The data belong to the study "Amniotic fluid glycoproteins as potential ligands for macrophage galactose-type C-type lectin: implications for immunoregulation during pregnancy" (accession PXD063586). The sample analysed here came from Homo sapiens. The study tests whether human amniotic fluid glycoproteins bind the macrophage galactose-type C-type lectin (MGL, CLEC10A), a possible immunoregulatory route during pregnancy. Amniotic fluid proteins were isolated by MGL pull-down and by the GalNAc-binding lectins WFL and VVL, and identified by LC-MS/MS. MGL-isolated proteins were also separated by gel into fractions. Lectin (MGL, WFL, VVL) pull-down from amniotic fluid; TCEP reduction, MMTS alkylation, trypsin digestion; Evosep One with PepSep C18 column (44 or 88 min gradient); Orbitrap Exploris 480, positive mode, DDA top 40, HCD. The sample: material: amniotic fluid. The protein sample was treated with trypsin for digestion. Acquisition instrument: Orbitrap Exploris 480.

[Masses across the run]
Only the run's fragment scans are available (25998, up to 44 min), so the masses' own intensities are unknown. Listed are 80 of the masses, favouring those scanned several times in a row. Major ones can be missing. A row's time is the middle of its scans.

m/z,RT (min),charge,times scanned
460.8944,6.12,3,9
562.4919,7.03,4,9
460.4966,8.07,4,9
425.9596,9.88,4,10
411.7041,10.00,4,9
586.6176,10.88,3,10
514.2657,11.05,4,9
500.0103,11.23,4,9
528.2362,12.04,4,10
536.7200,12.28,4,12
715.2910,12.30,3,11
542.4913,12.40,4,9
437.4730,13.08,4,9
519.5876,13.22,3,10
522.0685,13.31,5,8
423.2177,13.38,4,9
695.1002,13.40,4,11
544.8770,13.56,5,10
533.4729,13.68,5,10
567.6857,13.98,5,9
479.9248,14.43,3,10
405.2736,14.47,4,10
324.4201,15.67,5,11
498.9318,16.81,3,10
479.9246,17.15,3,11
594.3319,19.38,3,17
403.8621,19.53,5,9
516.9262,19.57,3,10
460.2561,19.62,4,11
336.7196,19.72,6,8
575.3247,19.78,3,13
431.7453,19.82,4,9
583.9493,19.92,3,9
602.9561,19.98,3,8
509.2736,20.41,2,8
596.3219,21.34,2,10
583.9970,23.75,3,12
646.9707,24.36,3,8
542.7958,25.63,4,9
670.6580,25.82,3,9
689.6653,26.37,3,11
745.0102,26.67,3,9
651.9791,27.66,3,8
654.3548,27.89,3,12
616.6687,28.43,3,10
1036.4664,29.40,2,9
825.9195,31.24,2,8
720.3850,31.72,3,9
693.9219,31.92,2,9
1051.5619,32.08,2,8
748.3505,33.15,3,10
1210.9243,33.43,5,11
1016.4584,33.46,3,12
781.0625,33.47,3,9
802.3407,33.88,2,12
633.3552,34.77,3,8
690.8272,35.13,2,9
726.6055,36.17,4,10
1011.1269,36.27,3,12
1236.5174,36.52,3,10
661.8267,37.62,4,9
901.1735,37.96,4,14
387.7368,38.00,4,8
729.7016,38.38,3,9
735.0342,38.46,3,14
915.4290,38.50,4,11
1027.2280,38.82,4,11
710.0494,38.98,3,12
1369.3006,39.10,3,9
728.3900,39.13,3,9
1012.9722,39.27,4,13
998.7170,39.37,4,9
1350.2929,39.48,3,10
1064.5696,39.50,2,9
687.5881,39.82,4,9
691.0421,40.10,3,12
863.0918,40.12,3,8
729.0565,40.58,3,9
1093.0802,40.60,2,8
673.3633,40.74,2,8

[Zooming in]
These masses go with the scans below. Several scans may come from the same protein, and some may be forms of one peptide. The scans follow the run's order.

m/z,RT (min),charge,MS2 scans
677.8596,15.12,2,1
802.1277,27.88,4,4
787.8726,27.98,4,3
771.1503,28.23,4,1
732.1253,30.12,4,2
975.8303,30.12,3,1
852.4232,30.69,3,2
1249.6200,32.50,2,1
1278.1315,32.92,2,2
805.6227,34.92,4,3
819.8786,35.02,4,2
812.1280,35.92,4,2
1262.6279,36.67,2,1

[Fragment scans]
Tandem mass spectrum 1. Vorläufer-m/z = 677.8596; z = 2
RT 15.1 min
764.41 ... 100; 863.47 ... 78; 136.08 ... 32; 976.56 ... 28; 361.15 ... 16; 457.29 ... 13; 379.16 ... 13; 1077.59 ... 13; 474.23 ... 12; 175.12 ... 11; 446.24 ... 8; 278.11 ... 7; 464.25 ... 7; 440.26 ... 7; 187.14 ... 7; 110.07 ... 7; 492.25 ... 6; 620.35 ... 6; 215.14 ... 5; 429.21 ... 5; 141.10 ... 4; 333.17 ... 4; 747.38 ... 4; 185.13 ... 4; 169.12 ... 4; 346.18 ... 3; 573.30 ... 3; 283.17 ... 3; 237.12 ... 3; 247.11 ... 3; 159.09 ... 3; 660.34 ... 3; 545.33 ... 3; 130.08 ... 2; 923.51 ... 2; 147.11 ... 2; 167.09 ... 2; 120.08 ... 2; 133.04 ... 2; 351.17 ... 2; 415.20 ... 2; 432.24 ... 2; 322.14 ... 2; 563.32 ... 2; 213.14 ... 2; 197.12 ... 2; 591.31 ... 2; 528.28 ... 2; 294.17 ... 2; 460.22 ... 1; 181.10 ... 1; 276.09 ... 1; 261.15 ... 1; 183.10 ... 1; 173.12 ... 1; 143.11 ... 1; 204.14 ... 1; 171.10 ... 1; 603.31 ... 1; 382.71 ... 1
Annotated peaks: y6 (764.41) | y7 (863.47) | imm Y (136.08) | y8 (976.56) | b4-H2O (361.15) | y3 (457.29) | b4 (379.16) | b5-H2O (474.23) | y1 (175.12) | int(YPK(cam)) (446.24) | b3 (278.11) | a5 (464.25) | y3-NH3 (440.26) | b5 (492.25) | y4 (620.35) | int(TL) (215.14) | y6-NH3 (747.38) | b6-H2O (573.30) | b7-H2O (660.34) | a4 (351.17) | y7²⁺ (432.24) | a6 (563.32) | b6 (591.31)
Interpretation: GGYTLVSGYPK(cam)R
Confidence: 75%
Not ruled out: anything else, probability 25%
Source protein: Hemopexin (HPX, P02790), if the peptide is right

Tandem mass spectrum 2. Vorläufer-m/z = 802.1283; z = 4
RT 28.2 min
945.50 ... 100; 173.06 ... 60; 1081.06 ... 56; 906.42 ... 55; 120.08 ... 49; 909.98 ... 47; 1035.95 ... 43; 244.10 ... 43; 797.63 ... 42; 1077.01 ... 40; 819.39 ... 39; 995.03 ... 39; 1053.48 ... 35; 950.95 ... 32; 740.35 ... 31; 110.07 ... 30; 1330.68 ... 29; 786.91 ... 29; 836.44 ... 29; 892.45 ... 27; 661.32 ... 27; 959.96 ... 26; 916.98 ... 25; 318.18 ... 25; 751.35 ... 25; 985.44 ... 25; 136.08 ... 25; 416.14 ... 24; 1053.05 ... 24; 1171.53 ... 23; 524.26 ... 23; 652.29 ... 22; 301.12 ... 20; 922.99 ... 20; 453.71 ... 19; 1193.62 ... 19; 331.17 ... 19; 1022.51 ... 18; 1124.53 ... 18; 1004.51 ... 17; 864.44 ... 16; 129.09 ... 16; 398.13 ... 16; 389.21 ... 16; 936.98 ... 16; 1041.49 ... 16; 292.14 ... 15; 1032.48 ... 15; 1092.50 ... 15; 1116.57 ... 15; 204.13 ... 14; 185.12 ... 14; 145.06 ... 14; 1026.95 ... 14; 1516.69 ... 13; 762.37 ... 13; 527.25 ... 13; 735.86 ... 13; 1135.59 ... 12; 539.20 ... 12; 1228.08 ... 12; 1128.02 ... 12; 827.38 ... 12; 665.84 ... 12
Annotated peaks: y7 (906.42) | imm F (120.08) | y18²⁺ (1035.95) | prec-H2O⁴⁺ (797.63) | b20²⁺ (1077.01) | y6 (819.39) | y8 (1053.48) | b18-H2O²⁺ (950.95) | imm H (110.07) | a7 (836.44) | y4 (661.32) | b18²⁺ (959.96) | b6 (751.35) | y17²⁺ (985.44) | imm Y (136.08) | y21²⁺ (1171.53) | y3 (524.26) | b5 (652.29) | y7²⁺ (453.71) | y4²⁺ (331.17) | b9 (1022.51) | y9 (1124.53) | b9-H2O (1004.51) | b7 (864.44) | b19²⁺ (1041.49) | int(PH(cam)) (292.14) | b19-H2O²⁺ (1032.48) | y19²⁺ (1092.50) | int(SG) (145.06) | y18-H2O²⁺ (1026.95) | y13 (1516.69) | y5 (762.37) | y8²⁺ (527.25) | b10 (1135.59) | b4 (539.20) | y22²⁺ (1228.08) | y20²⁺ (1128.02) | y14²⁺ (827.38)
Interpretation: C(cam)SPH(cam)LVLSALTSDNHGATYAFSGTHYWR
Confidence: 65%
Not ruled out: (cam)-C(cam)SPHLVLSALTSDNHGATYAFSGTHYWR, probability 5%; anything else, probability 30%
The peaks do not settle the modification site.
Source protein: Hemopexin (HPX, P02790), if the peptide is right

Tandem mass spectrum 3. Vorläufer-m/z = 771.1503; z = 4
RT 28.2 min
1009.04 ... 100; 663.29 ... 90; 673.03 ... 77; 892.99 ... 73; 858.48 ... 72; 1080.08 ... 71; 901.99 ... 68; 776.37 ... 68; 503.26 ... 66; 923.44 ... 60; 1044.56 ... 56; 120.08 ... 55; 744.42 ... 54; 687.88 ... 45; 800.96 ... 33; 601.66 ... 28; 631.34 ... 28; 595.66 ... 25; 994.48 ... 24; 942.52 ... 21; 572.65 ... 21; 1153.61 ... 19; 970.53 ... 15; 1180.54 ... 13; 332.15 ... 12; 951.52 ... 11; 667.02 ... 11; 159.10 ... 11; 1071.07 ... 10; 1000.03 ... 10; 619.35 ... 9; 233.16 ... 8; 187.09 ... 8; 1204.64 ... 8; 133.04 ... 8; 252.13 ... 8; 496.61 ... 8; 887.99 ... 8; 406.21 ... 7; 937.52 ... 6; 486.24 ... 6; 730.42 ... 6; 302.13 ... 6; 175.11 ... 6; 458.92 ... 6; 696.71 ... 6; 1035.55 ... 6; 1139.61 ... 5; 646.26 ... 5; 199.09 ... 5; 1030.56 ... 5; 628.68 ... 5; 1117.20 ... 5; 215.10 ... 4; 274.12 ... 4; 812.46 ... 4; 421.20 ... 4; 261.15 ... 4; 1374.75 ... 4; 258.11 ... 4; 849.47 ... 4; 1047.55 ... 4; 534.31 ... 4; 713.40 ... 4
Annotated peaks: b18²⁺ (1009.04) | y6 (663.29) | b18³⁺ (673.03) | b16-H2O²⁺ (892.99) | b15²⁺ (858.48) | b20²⁺ (1080.08) | b16²⁺ (901.99) | y7 (776.37) | y5 (503.26) | y8 (923.44) | b19²⁺ (1044.56) | imm F (120.08) | b13²⁺ (744.42) | b12²⁺ (687.88) | b14²⁺ (800.96) | b16³⁺ (601.66) | b11²⁺ (631.34) | y9 (994.48) | b17-H2O²⁺ (942.52) | b15³⁺ (572.65) | b21²⁺ (1153.61) | b8 (970.53) | y11 (1180.54) | b17²⁺ (951.52) | b20-H2O²⁺ (1071.07) | b18-H2O²⁺ (1000.03) | b10 (1204.64) | imm C(cam) (133.04) | y5²⁺ (252.13) | b13³⁺ (496.61) | y4 (406.21) | int(DSV) (302.13) | b12³⁺ (458.92) | b19³⁺ (696.71) | b19-H2O²⁺ (1035.55) | y6-NH3 (646.26) | int(VD) (215.10) | int(IC(cam)) (274.12) | b6 (812.46) | b12 (1374.75) | int(DAA) (258.11) | b15-H2O²⁺ (849.47) | b14³⁺ (534.31) | b5 (713.40)
Interpretation: RLEK(cam)EVGTPHGIILDSVDAAFIC(cam)PGSSR
Confidence: 45%
Not ruled out: RLEKE(cam)VGTPHGIILDSVDAAFIC(cam)PGSSR, probability 15%; RLE(cam)KEVGTPHGIILDSVDAAFIC(cam)PGSSR, probability 10%; anything else, probability 30%
The peaks do not settle the modification site.
Source protein: Hemopexin (HPX, P02790), if the peptide is right

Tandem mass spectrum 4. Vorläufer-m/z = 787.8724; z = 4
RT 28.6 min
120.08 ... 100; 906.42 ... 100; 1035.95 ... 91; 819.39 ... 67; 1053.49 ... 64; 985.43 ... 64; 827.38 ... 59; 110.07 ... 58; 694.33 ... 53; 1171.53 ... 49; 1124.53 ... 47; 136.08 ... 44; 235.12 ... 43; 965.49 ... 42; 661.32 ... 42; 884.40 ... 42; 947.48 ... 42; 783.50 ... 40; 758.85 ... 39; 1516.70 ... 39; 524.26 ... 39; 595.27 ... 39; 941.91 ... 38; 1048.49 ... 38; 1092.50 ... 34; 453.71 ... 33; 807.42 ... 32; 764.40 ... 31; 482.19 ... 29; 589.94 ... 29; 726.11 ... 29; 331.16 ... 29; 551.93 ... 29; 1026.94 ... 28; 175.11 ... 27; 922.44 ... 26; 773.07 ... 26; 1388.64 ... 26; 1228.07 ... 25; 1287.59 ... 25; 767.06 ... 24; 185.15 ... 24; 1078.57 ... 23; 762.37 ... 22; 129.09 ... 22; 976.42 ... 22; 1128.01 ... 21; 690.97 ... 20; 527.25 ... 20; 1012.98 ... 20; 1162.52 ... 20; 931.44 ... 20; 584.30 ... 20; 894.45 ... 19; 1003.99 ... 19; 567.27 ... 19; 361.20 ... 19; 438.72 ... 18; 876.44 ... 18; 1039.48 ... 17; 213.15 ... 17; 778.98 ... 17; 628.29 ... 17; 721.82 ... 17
Annotated peaks: imm F (120.08) | y7 (906.42) | y18²⁺ (1035.95) | y6 (819.39) | y8 (1053.49) | y17²⁺ (985.43) | y14²⁺ (827.38) | imm H (110.07) | b6 (694.33) | y21²⁺ (1171.53) | y9 (1124.53) | imm Y (136.08) | int(PH) (235.12) | b9 (965.49) | y4 (661.32) | y15²⁺ (884.40) | b9-H2O (947.48) | y13²⁺ (758.85) | y13 (1516.70) | y3 (524.26) | b5 (595.27) | y16²⁺ (941.91) | b20²⁺ (1048.49) | y19²⁺ (1092.50) | y7²⁺ (453.71) | b7 (807.42) | b4 (482.19) | y15³⁺ (589.94) | y4²⁺ (331.16) | y14³⁺ (551.93) | y18-H2O²⁺ (1026.94) | b18-H2O²⁺ (922.44) | y11 (1388.64) | y22²⁺ (1228.07) | y10 (1287.59) | b10 (1078.57) | y5 (762.37) | y17-H2O²⁺ (976.42) | y20²⁺ (1128.01) | y18³⁺ (690.97) | y8²⁺ (527.25) | b19²⁺ (1012.98) | y21-H2O²⁺ (1162.52) | b18²⁺ (931.44) | b8 (894.45) | b19-H2O²⁺ (1003.99) | a5 (567.27) | y2 (361.20) | b8-H2O²⁺ (438.72) | b8-H2O (876.44) | b20-H2O²⁺ (1039.48) | y16³⁺ (628.29) | y12-NH3²⁺ (721.82)
Interpretation: C(cam)SPHLVLSALTSDNHGATYAFSGTHYWR
Confidence: 99%
Source protein: Hemopexin (HPX, P02790)

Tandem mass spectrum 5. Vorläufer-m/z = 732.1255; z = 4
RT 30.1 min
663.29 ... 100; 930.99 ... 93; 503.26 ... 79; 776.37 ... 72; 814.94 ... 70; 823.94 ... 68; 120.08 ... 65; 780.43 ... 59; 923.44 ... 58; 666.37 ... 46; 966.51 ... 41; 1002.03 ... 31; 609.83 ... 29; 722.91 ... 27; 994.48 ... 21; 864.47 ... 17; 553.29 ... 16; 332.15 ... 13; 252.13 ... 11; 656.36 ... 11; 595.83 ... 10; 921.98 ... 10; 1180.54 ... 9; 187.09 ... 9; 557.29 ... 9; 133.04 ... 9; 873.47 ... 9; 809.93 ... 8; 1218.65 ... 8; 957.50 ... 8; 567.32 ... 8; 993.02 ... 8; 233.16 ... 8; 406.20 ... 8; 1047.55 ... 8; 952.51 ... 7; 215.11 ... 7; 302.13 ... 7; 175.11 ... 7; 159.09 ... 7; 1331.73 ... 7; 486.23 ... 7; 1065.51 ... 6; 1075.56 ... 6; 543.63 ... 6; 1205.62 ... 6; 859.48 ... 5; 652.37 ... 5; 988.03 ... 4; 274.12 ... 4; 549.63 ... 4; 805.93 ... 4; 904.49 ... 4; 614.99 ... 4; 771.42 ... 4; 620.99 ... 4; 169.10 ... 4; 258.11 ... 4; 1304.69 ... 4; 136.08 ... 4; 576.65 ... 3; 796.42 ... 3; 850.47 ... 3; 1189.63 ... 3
Annotated peaks: y6 (663.29) | b17²⁺ (930.99) | y5 (503.26) | y7 (776.37) | b15-H2O²⁺ (814.94) | b15²⁺ (823.94) | imm F (120.08) | b14²⁺ (780.43) | y8 (923.44) | b12²⁺ (666.37) | b18²⁺ (966.51) | b19²⁺ (1002.03) | b11²⁺ (609.83) | b13²⁺ (722.91) | y9 (994.48) | b16-H2O²⁺ (864.47) | b10²⁺ (553.29) | y6²⁺ (332.15) | y5²⁺ (252.13) | b5 (656.36) | b17-H2O²⁺ (921.98) | y11 (1180.54) | b4 (557.29) | imm C(cam) (133.04) | b16²⁺ (873.47) | b11 (1218.65) | b18-H2O²⁺ (957.50) | b19-H2O²⁺ (993.02) | y4 (406.20) | int(DSV) (302.13) | b12 (1331.73) | y5-NH3 (486.23) | y10 (1065.51) | b20²⁺ (1075.56) | int(IC(cam)) (274.12) | b15³⁺ (549.63) | b14-H2O²⁺ (771.42) | b17³⁺ (620.99) | int(DAA) (258.11) | b7-H2O (796.42)
Interpretation: LEK(cam)EVGTPHGIILDSVDAAFIC(cam)PGSSR
Confidence: 45%
Not ruled out: LE(cam)KEVGTPHGIILDSVDAAFIC(cam)PGSSR, probability 10%; LEKE(cam)VGTPHGIILDSVDAAFIC(cam)PGSSR, probability 10%; anything else, probability 35%
The peaks do not settle the modification site.
Source protein: Hemopexin (HPX, P02790), if the peptide is right

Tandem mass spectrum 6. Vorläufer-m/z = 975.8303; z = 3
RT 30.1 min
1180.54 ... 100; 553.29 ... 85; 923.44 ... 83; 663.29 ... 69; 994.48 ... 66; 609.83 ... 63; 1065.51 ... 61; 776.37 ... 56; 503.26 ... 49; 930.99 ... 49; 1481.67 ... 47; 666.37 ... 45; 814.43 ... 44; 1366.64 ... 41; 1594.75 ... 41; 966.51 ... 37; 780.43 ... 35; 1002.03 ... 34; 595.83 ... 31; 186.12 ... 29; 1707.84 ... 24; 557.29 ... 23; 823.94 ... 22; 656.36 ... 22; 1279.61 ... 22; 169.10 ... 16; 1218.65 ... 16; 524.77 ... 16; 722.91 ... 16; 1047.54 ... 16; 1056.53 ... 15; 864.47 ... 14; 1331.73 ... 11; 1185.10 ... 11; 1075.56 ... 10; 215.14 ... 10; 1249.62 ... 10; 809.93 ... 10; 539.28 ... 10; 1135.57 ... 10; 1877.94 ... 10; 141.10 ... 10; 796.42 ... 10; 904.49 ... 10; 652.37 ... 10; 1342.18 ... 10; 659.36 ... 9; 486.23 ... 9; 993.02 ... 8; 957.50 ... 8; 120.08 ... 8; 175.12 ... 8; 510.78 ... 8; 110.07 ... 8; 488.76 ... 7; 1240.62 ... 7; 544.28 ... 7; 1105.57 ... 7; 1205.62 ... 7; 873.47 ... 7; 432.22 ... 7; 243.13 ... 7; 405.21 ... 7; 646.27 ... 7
Annotated peaks: y11 (1180.54) | b10²⁺ (553.29) | y8 (923.44) | y6 (663.29) | y9 (994.48) | b11²⁺ (609.83) | y10 (1065.51) | y7 (776.37) | y5 (503.26) | b17²⁺ (930.99) | y14 (1481.67) | b12²⁺ (666.37) | b7 (814.43) | y13 (1366.64) | y15 (1594.75) | b18²⁺ (966.51) | b14²⁺ (780.43) | b19²⁺ (1002.03) | y16 (1707.84) | b4 (557.29) | b15²⁺ (823.94) | b5 (656.36) | y12 (1279.61) | b11 (1218.65) | b9²⁺ (524.77) | b13²⁺ (722.91) | y20²⁺ (1056.53) | b16-H2O²⁺ (864.47) | b12 (1331.73) | y23²⁺ (1185.10) | b20²⁺ (1075.56) | y24²⁺ (1249.62) | b4-H2O (539.28) | y22²⁺ (1135.57) | y18 (1877.94) | b7-H2O (796.42) | y25²⁺ (1342.18) | y5-NH3 (486.23) | b19-H2O²⁺ (993.02) | b18-H2O²⁺ (957.50) | imm F (120.08) | imm H (110.07) | y24-H2O²⁺ (1240.62) | b10-H2O²⁺ (544.28) | b10 (1105.57) | b16²⁺ (873.47) | b2 (243.13) | y6-NH3 (646.27)
Interpretation: LEK(cam)EVGTPHGIILDSVDAAFIC(cam)PGSSR
Confidence: 50%
Not ruled out: (cam)-LEKEVGTPHGIILDSVDAAFIC(cam)PGSSR, probability 15%; LEKE(cam)VGTPHGIILDSVDAAFIC(cam)PGSSR, probability 5%; anything else, probability 30%
The peaks do not settle the modification site.
Source protein: Hemopexin (HPX, P02790), if the peptide is right

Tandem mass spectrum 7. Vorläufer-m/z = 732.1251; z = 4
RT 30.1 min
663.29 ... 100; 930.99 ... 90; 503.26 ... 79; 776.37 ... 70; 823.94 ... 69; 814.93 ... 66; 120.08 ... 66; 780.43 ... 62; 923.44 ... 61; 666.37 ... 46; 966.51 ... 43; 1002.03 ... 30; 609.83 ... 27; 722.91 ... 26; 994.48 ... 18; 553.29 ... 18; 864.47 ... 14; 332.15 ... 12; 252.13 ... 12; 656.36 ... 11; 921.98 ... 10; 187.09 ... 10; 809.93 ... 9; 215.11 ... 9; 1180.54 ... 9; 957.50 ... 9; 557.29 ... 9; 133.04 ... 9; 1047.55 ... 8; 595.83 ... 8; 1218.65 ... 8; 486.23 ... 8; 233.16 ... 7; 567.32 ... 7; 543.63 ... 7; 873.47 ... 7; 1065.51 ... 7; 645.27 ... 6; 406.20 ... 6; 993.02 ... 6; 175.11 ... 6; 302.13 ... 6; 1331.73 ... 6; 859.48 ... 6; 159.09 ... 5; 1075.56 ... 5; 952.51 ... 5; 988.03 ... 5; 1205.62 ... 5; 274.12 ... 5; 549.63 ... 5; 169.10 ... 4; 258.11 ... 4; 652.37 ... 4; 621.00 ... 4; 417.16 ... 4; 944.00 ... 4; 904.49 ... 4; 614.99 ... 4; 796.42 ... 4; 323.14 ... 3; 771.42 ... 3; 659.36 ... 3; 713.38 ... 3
Annotated peaks: y6 (663.29) | b17²⁺ (930.99) | y5 (503.26) | y7 (776.37) | b15²⁺ (823.94) | b15-H2O²⁺ (814.93) | imm F (120.08) | b14²⁺ (780.43) | y8 (923.44) | b12²⁺ (666.37) | b18²⁺ (966.51) | b19²⁺ (1002.03) | b11²⁺ (609.83) | b13²⁺ (722.91) | y9 (994.48) | b10²⁺ (553.29) | b16-H2O²⁺ (864.47) | y6²⁺ (332.15) | y5²⁺ (252.13) | b5 (656.36) | b17-H2O²⁺ (921.98) | y11 (1180.54) | b18-H2O²⁺ (957.50) | b4 (557.29) | imm C(cam) (133.04) | b11 (1218.65) | y5-NH3 (486.23) | b16²⁺ (873.47) | y10 (1065.51) | y6-H2O (645.27) | y4 (406.20) | b19-H2O²⁺ (993.02) | int(DSV) (302.13) | b12 (1331.73) | b20²⁺ (1075.56) | int(IC(cam)) (274.12) | b15³⁺ (549.63) | int(DAA) (258.11) | b17³⁺ (621.00) | int(DSVD) (417.16) | b7-H2O (796.42) | y6-H2O²⁺ (323.14) | b14-H2O²⁺ (771.42) | b6 (713.38)
Interpretation: LEK(cam)EVGTPHGIILDSVDAAFIC(cam)PGSSR
Confidence: 45%
Not ruled out: LE(cam)KEVGTPHGIILDSVDAAFIC(cam)PGSSR, probability 10%; LEKE(cam)VGTPHGIILDSVDAAFIC(cam)PGSSR, probability 10%; anything else, probability 35%
The peaks do not settle the modification site.
Source protein: Hemopexin (HPX, P02790), if the peptide is right

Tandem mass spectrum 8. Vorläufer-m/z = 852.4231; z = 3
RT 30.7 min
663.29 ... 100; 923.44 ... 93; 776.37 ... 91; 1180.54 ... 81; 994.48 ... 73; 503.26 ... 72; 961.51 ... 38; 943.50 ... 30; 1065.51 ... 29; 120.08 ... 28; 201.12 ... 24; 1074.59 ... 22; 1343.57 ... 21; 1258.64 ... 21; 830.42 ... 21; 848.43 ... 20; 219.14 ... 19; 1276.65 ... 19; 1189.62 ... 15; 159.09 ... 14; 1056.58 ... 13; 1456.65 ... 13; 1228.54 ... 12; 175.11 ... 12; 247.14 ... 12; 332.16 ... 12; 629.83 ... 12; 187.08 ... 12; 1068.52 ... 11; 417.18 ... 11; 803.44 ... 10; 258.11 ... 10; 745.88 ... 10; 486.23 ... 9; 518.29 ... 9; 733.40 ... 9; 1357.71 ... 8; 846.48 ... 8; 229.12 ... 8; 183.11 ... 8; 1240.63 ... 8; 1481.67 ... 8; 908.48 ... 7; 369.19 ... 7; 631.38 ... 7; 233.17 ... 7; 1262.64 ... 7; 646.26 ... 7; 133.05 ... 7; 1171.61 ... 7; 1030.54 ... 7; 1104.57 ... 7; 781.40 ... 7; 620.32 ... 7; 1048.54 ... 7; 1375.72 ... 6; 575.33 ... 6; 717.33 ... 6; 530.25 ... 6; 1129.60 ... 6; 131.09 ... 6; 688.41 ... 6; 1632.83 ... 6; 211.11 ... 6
Annotated peaks: y6 (663.29) | y8 (923.44) | y7 (776.37) | y11 (1180.54) | y9 (994.48) | y5 (503.26) | b9 (961.51) | b9-H2O (943.50) | y10 (1065.51) | imm F (120.08) | a2 (201.12) | b10 (1074.59) | b12-H2O (1258.64) | b8-H2O (830.42) | b8 (848.43) | b12 (1276.65) | b11 (1189.62) | b10-H2O (1056.58) | y3-NH3 (332.16) | b12-H2O²⁺ (629.83) | int(DAA) (258.11) | b14²⁺ (745.88) | y5-NH3 (486.23) | b13-H2O (1357.71) | b2 (229.12) | y14 (1481.67) | y6-NH3 (646.26) | b11-H2O (1171.61) | b15²⁺ (781.40) | b13 (1375.72) | int(PH(cam)GII) (575.33) | b7-H2O (717.33) | int(PH(cam)GIIL) (688.41) | b16 (1632.83) | b2-H2O (211.11)
Interpretation: EVGTPH(cam)GIILDSVDAAFIC(cam)PGSSR
Confidence: 70%
Not ruled out: anything else, probability 30%
Source protein: Hemopexin (HPX, P02790), if the peptide is right

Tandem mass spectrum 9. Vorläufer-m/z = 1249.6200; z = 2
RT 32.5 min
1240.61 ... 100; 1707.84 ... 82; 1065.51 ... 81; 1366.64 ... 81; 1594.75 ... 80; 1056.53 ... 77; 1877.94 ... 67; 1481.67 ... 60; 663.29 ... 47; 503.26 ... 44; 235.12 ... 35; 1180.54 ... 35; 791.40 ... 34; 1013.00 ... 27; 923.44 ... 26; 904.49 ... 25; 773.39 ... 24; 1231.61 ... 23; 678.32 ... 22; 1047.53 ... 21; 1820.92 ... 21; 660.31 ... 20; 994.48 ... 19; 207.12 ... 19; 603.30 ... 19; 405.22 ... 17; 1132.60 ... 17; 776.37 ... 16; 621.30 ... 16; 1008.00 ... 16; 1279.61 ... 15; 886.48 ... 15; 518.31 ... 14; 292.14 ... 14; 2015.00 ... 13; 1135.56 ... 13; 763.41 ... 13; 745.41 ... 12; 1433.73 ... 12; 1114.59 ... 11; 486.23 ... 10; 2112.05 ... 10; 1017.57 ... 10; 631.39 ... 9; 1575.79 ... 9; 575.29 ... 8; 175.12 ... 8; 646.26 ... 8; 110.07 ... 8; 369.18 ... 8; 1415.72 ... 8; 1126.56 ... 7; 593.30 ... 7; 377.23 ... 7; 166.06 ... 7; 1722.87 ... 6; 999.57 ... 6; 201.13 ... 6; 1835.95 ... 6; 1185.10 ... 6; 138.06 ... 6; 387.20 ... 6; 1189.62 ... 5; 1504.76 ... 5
Annotated peaks: prec-H2O²⁺ (1240.61) | y16 (1707.84) | y10 (1065.51) | y13 (1366.64) | y15 (1594.75) | y20²⁺ (1056.53) | y18 (1877.94) | y14 (1481.67) | y6 (663.29) | y5 (503.26) | int(PH) (235.12) | y11 (1180.54) | b8 (791.40) | y8 (923.44) | b9 (904.49) | b8-H2O (773.39) | b7 (678.32) | y20-H2O²⁺ (1047.53) | y17 (1820.92) | b7-H2O (660.31) | y9 (994.48) | int(PH-CO) (207.12) | int(PHGI) (405.22) | b11 (1132.60) | y7 (776.37) | b6 (621.30) | y19²⁺ (1008.00) | y12 (1279.61) | b9-H2O (886.48) | int(PHGII) (518.31) | int(PHG) (292.14) | y19 (2015.00) | y22²⁺ (1135.56) | a8 (763.41) | b14 (1433.73) | b11-H2O (1114.59) | y5-NH3 (486.23) | y20 (2112.05) | b10 (1017.57) | b16 (1575.79) | y1 (175.12) | y6-NH3 (646.26) | imm H (110.07) | b4-H2O (369.18) | b14-H2O (1415.72) | y22-H2O²⁺ (1126.56) | a6 (593.30) | b17 (1722.87) | b10-H2O (999.57) | a2 (201.13) | b18 (1835.95) | y23²⁺ (1185.10) | b15 (1504.76)
Interpretation: EVGTPHGIILDSVDAAFIC(cam)PGSSR
Confidence: 99%
Source protein: Hemopexin (HPX, P02790)

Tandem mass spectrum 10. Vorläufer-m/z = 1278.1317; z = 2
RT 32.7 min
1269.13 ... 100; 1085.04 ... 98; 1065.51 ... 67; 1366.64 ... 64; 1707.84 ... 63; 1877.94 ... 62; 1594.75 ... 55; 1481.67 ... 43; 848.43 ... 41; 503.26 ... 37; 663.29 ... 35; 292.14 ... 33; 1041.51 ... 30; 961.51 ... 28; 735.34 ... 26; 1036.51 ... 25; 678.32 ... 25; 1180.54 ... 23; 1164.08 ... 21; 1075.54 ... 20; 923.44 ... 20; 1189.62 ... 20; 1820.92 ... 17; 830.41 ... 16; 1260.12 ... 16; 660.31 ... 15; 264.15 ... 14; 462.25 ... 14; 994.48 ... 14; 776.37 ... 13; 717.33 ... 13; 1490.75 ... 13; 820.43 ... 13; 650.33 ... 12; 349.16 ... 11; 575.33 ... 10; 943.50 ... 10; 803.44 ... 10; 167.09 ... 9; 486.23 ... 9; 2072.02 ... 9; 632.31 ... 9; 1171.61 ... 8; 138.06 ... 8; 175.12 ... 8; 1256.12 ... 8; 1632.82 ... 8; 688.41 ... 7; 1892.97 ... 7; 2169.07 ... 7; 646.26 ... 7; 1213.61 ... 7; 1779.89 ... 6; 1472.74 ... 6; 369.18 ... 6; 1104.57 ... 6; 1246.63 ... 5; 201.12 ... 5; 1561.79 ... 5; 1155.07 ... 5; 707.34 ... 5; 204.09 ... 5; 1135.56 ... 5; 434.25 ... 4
Compared with scan 9, the neutral mass is about 57.02 Da heavier. Shared peaks include scan 9's y10, y11, y13, y14, y15, y16, y17 and y18. Moved by the same mass: scan 9's b6 to 678.32, b7 to 735.34, b8 to 848.43, b9 to 961.51, b11 to 1189.62.
Annotated peaks: prec-H2O²⁺ (1269.13) | y20²⁺ (1085.04) | y10 (1065.51) | y13 (1366.64) | y16 (1707.84) | y18 (1877.94) | y15 (1594.75) | y14 (1481.67) | b8 (848.43) | y5 (503.26) | y6 (663.29) | int(PH(cam)) (292.14) | b9 (961.51) | b7 (735.34) | y19²⁺ (1036.51) | b6 (678.32) | y11 (1180.54) | y22²⁺ (1164.08) | b20²⁺ (1075.54) | y8 (923.44) | b11 (1189.62) | y17 (1820.92) | b8-H2O (830.41) | b6-H2O (660.31) | int(PH(cam)-CO) (264.15) | int(PH(cam)GI) (462.25) | y9 (994.48) | y7 (776.37) | b7-H2O (717.33) | b14 (1490.75) | a8 (820.43) | a6 (650.33) | int(PH(cam)G) (349.16) | int(PH(cam)GII) (575.33) | b9-H2O (943.50) | y5-NH3 (486.23) | y19 (2072.02) | b11-H2O (1171.61) | y1 (175.12) | b16 (1632.82) | int(PH(cam)GIIL) (688.41) | b18 (1892.97) | y20 (2169.07) | y6-NH3 (646.26) | y23²⁺ (1213.61) | b17 (1779.89) | b14-H2O (1472.74) | b4-H2O (369.18) | a2 (201.12) | b15 (1561.79) | y22-H2O²⁺ (1155.07) | a7 (707.34) | y21²⁺ (1135.56)
Interpretation: EVGTPH(cam)GIILDSVDAAFIC(cam)PGSSR
Confidence: 90%
Source protein: Hemopexin (HPX, P02790)

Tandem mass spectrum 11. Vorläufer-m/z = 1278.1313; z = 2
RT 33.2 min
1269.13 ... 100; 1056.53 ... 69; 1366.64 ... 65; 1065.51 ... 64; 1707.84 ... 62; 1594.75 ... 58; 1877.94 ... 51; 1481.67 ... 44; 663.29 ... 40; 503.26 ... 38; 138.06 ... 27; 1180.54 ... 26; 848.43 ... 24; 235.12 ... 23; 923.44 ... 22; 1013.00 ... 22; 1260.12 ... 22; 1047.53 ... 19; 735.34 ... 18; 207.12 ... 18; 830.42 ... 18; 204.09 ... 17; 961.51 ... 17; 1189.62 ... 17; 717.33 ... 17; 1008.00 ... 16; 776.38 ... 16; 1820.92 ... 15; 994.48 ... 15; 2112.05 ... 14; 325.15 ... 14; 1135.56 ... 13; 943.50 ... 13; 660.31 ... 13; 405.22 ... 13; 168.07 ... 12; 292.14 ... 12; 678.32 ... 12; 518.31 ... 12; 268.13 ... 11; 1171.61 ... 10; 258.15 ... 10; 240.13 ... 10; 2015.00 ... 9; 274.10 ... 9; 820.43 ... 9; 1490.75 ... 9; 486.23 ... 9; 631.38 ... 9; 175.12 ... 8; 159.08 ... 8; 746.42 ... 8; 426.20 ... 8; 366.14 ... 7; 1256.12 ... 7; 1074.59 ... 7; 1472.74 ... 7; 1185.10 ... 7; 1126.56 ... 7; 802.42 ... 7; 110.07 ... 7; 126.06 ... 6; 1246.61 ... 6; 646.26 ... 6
Same precursor as scan 10. A modification may sit on another residue here, which would move the fragments between the two sites. The peaks in common include that scan's y10, y11, y13, y14, y15, y16, y17 and y18.
Annotated peaks: prec-H2O²⁺ (1269.13) | y20²⁺ (1056.53) | y13 (1366.64) | y10 (1065.51) | y16 (1707.84) | y15 (1594.75) | y18 (1877.94) | y14 (1481.67) | y6 (663.29) | y5 (503.26) | y11 (1180.54) | b8 (848.43) | int(PH) (235.12) | y8 (923.44) | y20-H2O²⁺ (1047.53) | b7 (735.34) | int(PH-CO) (207.12) | b8-H2O (830.42) | b9 (961.51) | b11 (1189.62) | b7-H2O (717.33) | y19²⁺ (1008.00) | y7 (776.38) | y17 (1820.92) | y9 (994.48) | y20 (2112.05) | b3-H2O (325.15) | y22²⁺ (1135.56) | b9-H2O (943.50) | b6-H2O (660.31) | int(PHGI) (405.22) | b6 (678.32) | int(PHGII) (518.31) | b2-H2O (268.13) | b11-H2O (1171.61) | a2 (258.15) | y19 (2015.00) | a8 (820.43) | b14 (1490.75) | y5-NH3 (486.23) | y1 (175.12) | a1 (159.08) | b4-H2O (426.20) | b10 (1074.59) | b14-H2O (1472.74) | y23²⁺ (1185.10) | y22-H2O²⁺ (1126.56) | imm H (110.07) | y6-NH3 (646.26)
Interpretation: E(cam)VGTPHGIILDSVDAAFIC(cam)PGSSR
Confidence: 80%
Not ruled out: (cam)-EVGTPHGIILDSVDAAFIC(cam)PGSSR, probability 10%
The peaks do not settle the modification site.
Source protein: Hemopexin (HPX, P02790)

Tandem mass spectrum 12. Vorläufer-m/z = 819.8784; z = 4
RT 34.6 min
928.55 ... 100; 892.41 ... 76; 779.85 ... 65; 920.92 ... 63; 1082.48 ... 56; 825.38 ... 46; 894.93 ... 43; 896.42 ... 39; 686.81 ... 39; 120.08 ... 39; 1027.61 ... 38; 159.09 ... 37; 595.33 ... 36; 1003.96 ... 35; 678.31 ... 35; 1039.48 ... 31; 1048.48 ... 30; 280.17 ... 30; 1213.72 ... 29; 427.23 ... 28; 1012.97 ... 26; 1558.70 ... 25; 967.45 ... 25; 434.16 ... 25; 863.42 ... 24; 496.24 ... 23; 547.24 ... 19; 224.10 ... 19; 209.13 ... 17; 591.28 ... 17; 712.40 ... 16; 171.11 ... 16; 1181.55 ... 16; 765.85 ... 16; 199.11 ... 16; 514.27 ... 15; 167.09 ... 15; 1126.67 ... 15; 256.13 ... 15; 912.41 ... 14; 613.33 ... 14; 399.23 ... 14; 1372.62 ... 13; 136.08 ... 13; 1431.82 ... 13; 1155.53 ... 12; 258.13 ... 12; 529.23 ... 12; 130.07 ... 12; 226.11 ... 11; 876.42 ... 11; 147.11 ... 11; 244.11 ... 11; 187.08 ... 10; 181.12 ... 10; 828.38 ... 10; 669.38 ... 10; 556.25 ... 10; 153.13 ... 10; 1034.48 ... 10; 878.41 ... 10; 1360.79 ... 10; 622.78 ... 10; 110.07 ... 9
Annotated peaks: b14²⁺ (892.41) | b12²⁺ (779.85) | b15²⁺ (920.92) | y9 (1082.48) | y6 (825.38) | y7 (896.42) | b11²⁺ (686.81) | imm F (120.08) | b17-H2O²⁺ (1003.96) | y5 (678.31) | b18-H2O²⁺ (1039.48) | b18²⁺ (1048.48) | b12 (1558.70) | y8 (967.45) | y4 (591.28) | y10 (1181.55) | int(PSA) (256.13) | b15-NH3²⁺ (912.41) | b11 (1372.62) | b20²⁺ (1155.53) | y1 (147.11) | int(GW) (244.11) | b13²⁺ (828.38) | y7-H2O (878.41) | b10²⁺ (622.78) | imm H (110.07)
Interpretation: DGWH(cam)SWPIAHQWPQGPSAVDAAFSWEEK
Confidence: 30%
Not ruled out: DGWHSWPIAH(cam)QWPQGPSAVDAAFSWEEK, probability 30%; D(cam)GWHSWPIAHQWPQGPSAVDAAFSWEEK, probability 5%; anything else, probability 35%
The peaks do not settle the modification site.
Source protein: Hemopexin (HPX, P02790), if the peptide is right

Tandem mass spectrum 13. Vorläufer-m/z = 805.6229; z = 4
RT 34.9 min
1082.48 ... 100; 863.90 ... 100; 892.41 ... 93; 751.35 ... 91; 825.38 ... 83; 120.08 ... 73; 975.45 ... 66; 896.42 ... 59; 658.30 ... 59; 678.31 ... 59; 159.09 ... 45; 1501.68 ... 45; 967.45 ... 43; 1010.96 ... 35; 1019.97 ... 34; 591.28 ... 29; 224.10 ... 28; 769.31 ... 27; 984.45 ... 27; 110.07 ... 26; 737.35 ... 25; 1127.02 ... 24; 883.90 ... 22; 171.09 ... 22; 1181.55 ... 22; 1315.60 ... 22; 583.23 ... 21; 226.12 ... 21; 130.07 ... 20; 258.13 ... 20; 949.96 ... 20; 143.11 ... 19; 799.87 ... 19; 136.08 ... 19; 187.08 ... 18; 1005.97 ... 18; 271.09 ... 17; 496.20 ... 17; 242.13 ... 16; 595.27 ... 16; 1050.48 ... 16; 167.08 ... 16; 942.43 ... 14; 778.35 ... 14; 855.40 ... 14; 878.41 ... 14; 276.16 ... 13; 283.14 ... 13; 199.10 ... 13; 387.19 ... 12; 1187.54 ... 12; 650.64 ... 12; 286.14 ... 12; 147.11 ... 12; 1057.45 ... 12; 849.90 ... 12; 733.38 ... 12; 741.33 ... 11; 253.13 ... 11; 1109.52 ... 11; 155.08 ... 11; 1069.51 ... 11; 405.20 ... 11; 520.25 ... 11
Annotated peaks: y9 (1082.48) | b14²⁺ (863.90) | b15²⁺ (892.41) | b12²⁺ (751.35) | y6 (825.38) | imm F (120.08) | b17-H2O²⁺ (975.45) | y7 (896.42) | b11²⁺ (658.30) | y5 (678.31) | imm W (159.09) | b12 (1501.68) | y8 (967.45) | b18-H2O²⁺ (1010.96) | b18²⁺ (1019.97) | y4 (591.28) | b6 (769.31) | b17²⁺ (984.45) | imm H (110.07) | b20²⁺ (1127.02) | b15-NH3²⁺ (883.90) | y10 (1181.55) | b11 (1315.60) | b5 (583.23) | int(PQ) (226.12) | b13²⁺ (799.87) | b4 (496.20) | b9 (1050.48) | y7-H2O (878.41) | y2 (276.16) | int(PQG) (283.14) | y3-H2O (387.19) | b10 (1187.54) | y1 (147.11) | int(PIAHQW) (733.38) | int(GP) (155.08) | b19²⁺ (1069.51) | y3 (405.20)
Interpretation: DGWHSWPIAHQWPQGPSAVDAAFSWEEK
Confidence: 99%
Source protein: Hemopexin (HPX, P02790)

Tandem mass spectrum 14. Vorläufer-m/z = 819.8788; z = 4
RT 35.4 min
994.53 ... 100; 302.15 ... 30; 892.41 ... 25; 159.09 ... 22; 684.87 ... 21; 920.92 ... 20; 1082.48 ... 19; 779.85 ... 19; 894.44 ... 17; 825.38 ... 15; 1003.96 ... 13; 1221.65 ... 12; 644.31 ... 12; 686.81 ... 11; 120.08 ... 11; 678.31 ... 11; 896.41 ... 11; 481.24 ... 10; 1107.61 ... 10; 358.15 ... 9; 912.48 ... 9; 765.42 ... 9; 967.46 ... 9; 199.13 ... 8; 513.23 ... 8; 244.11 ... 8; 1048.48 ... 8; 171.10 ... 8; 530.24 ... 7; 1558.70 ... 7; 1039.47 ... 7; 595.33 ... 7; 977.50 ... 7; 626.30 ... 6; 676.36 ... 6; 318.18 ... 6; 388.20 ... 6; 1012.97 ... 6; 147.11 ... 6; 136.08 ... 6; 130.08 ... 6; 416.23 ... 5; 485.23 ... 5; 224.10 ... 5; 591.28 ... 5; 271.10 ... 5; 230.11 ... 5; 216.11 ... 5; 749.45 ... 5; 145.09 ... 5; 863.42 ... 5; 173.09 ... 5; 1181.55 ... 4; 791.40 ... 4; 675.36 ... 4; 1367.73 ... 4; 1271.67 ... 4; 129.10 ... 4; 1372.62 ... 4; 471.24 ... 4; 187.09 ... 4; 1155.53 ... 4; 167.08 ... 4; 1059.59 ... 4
Annotated peaks: b14²⁺ (892.41) | imm W (159.09) | b15²⁺ (920.92) | y9 (1082.48) | b12²⁺ (779.85) | y6 (825.38) | b17-H2O²⁺ (1003.96) | b11²⁺ (686.81) | imm F (120.08) | y5 (678.31) | y7 (896.41) | y8 (967.46) | b18²⁺ (1048.48) | b12 (1558.70) | b18-H2O²⁺ (1039.47) | b17²⁺ (1012.97) | y1 (147.11) | y4 (591.28) | y10 (1181.55) | b11 (1372.62) | b20²⁺ (1155.53)
Interpretation: DGWH(cam)SWPIAHQWPQGPSAVDAAFSWEEK
Confidence: 15%
Not ruled out: DGWHSWPIAH(cam)QWPQGPSAVDAAFSWEEK, probability 15%; anything else, probability 70%
The peaks do not settle the modification site.
Source protein: Hemopexin (HPX, P02790), if the peptide is right

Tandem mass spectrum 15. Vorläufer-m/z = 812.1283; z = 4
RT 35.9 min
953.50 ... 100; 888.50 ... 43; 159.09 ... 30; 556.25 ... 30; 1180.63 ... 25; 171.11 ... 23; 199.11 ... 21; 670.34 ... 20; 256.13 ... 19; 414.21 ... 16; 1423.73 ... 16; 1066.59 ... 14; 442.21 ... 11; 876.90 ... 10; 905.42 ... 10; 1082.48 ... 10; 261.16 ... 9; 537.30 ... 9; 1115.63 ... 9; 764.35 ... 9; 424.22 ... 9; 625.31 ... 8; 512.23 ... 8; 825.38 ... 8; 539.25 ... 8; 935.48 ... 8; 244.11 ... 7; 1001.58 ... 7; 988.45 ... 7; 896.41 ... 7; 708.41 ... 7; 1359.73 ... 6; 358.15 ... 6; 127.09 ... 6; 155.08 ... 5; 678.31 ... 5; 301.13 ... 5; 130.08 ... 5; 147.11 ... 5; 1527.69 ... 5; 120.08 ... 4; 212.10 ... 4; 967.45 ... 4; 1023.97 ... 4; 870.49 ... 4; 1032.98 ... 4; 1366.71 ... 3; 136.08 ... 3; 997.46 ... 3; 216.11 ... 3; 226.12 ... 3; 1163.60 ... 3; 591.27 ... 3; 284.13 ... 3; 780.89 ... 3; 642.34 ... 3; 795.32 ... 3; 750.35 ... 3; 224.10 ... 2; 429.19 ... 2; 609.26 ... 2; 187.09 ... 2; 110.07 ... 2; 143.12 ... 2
Annotated peaks: imm W (159.09) | int(PSA) (256.13) | b14²⁺ (876.90) | b15²⁺ (905.42) | y9 (1082.48) | b12²⁺ (764.35) | y6 (825.38) | b17-H2O²⁺ (988.45) | y7 (896.41) | y5 (678.31) | y1 (147.11) | b12 (1527.69) | imm F (120.08) | y8 (967.45) | b18-H2O²⁺ (1023.97) | b18²⁺ (1032.98) | b17²⁺ (997.46) | y4 (591.27) | b6 (795.32) | imm H (110.07)
Interpretation: (+26)-DGWHSWPIAHQWPQGPSAVDAAFSWEEK
Confidence: 25%
Not ruled out: anything else, probability 75%
Source protein: Hemopexin (HPX, P02790), if the peptide is right

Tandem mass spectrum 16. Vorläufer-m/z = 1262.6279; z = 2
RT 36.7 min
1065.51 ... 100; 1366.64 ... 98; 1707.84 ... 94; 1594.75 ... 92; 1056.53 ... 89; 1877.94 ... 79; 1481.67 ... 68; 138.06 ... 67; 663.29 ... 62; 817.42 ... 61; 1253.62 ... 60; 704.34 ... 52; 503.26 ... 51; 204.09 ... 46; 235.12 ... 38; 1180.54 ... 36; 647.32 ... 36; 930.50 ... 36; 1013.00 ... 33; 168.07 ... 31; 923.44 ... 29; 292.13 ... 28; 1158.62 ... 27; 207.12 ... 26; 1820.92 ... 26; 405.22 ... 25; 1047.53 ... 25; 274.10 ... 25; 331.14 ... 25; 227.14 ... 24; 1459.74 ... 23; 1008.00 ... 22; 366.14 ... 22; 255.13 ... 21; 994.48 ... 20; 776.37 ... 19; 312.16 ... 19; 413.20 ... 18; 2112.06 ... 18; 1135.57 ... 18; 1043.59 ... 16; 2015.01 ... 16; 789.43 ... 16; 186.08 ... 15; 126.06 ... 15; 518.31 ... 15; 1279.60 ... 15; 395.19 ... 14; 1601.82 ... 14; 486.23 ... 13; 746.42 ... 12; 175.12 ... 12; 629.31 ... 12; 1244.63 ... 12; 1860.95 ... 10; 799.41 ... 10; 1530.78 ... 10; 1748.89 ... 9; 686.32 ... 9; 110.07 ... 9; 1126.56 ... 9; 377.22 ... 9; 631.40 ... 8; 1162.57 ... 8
Against scan 9, this peptide measures about 26.02 Da heavier. The peaks in common include that scan's y16, y17, y18, y19, y19²⁺, y20, y20²⁺ and y22²⁺. Shifted by that mass: scan 9's b6 to 647.32, b7 to 704.34, b8 to 817.42, b9 to 930.50, b10 to 1043.59.
Annotated peaks: y10 (1065.51) | y13 (1366.64) | y16 (1707.84) | y15 (1594.75) | y20²⁺ (1056.53) | y18 (1877.94) | y14 (1481.67) | y6 (663.29) | b8 (817.42) | prec-H2O²⁺ (1253.62) | b7 (704.34) | y5 (503.26) | int(PH) (235.12) | y11 (1180.54) | b6 (647.32) | b9 (930.50) | y8 (923.44) | b11 (1158.62) | int(PH-CO) (207.12) | y17 (1820.92) | int(PHGI) (405.22) | y20-H2O²⁺ (1047.53) | a2 (227.14) | b14 (1459.74) | y19²⁺ (1008.00) | b2 (255.13) | y9 (994.48) | y7 (776.37) | b3 (312.16) | b4 (413.20) | y20 (2112.06) | y22²⁺ (1135.57) | b10 (1043.59) | y19 (2015.01) | a8 (789.43) | int(PHGII) (518.31) | y12 (1279.60) | b4-H2O (395.19) | b16 (1601.82) | y5-NH3 (486.23) | y1 (175.12) | b6-H2O (629.31) | b8-H2O (799.41) | b15 (1530.78) | b17 (1748.89) | b7-H2O (686.32) | imm H (110.07) | y22-H2O²⁺ (1126.56)
Interpretation: (+26)-EVGTPHGIILDSVDAAFIC(cam)PGSSR
Confidence: 85%
Not ruled out: anything else, probability 15%
Source protein: Hemopexin (HPX, P02790)

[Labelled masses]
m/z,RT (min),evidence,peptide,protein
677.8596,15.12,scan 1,GGYTLVSGYPK(cam)R (uncertain),"HPX, if the peptide is right"
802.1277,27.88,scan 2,C(cam)SPH(cam)LVLSALTSDNHGATYAFSGTHYWR (uncertain),"HPX, if the peptide is right"
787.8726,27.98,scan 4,C(cam)SPHLVLSALTSDNHGATYAFSGTHYWR,HPX
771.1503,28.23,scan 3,RLEK(cam)EVGTPHGIILDSVDAAFIC(cam)PGSSR (only a guess),"HPX, if the peptide is right"
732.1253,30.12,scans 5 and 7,LEK(cam)EVGTPHGIILDSVDAAFIC(cam)PGSSR (only a guess),"HPX, if the peptide is right"
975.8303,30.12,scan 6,LEK(cam)EVGTPHGIILDSVDAAFIC(cam)PGSSR (only a guess),"HPX, if the peptide is right"
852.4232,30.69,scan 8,EVGTPH(cam)GIILDSVDAAFIC(cam)PGSSR (uncertain),"HPX, if the peptide is right"
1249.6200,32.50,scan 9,EVGTPHGIILDSVDAAFIC(cam)PGSSR,HPX
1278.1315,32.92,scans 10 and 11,EVGTPH(cam)GIILDSVDAAFIC(cam)PGSSR,HPX
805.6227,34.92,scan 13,DGWHSWPIAHQWPQGPSAVDAAFSWEEK,HPX
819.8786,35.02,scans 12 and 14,DGWH(cam)SWPIAHQWPQGPSAVDAAFSWEEK (only a guess),"HPX, if the peptide is right"
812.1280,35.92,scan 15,(+26)-DGWHSWPIAHQWPQGPSAVDAAFSWEEK (only a guess),"HPX, if the peptide is right"
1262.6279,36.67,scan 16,(+26)-EVGTPHGIILDSVDAAFIC(cam)PGSSR,HPX

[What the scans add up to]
- Scans 4, 9, 10, 11, 13 and 16: 3 peptides of Hemopexin (HPX, P02790). These scans cover residues 257-284, 290-317 and 348-371 of its 462 residues. Scans 1, 2, 3, 5, 6, 7, 8, 12, 14 and 15 may belong here too.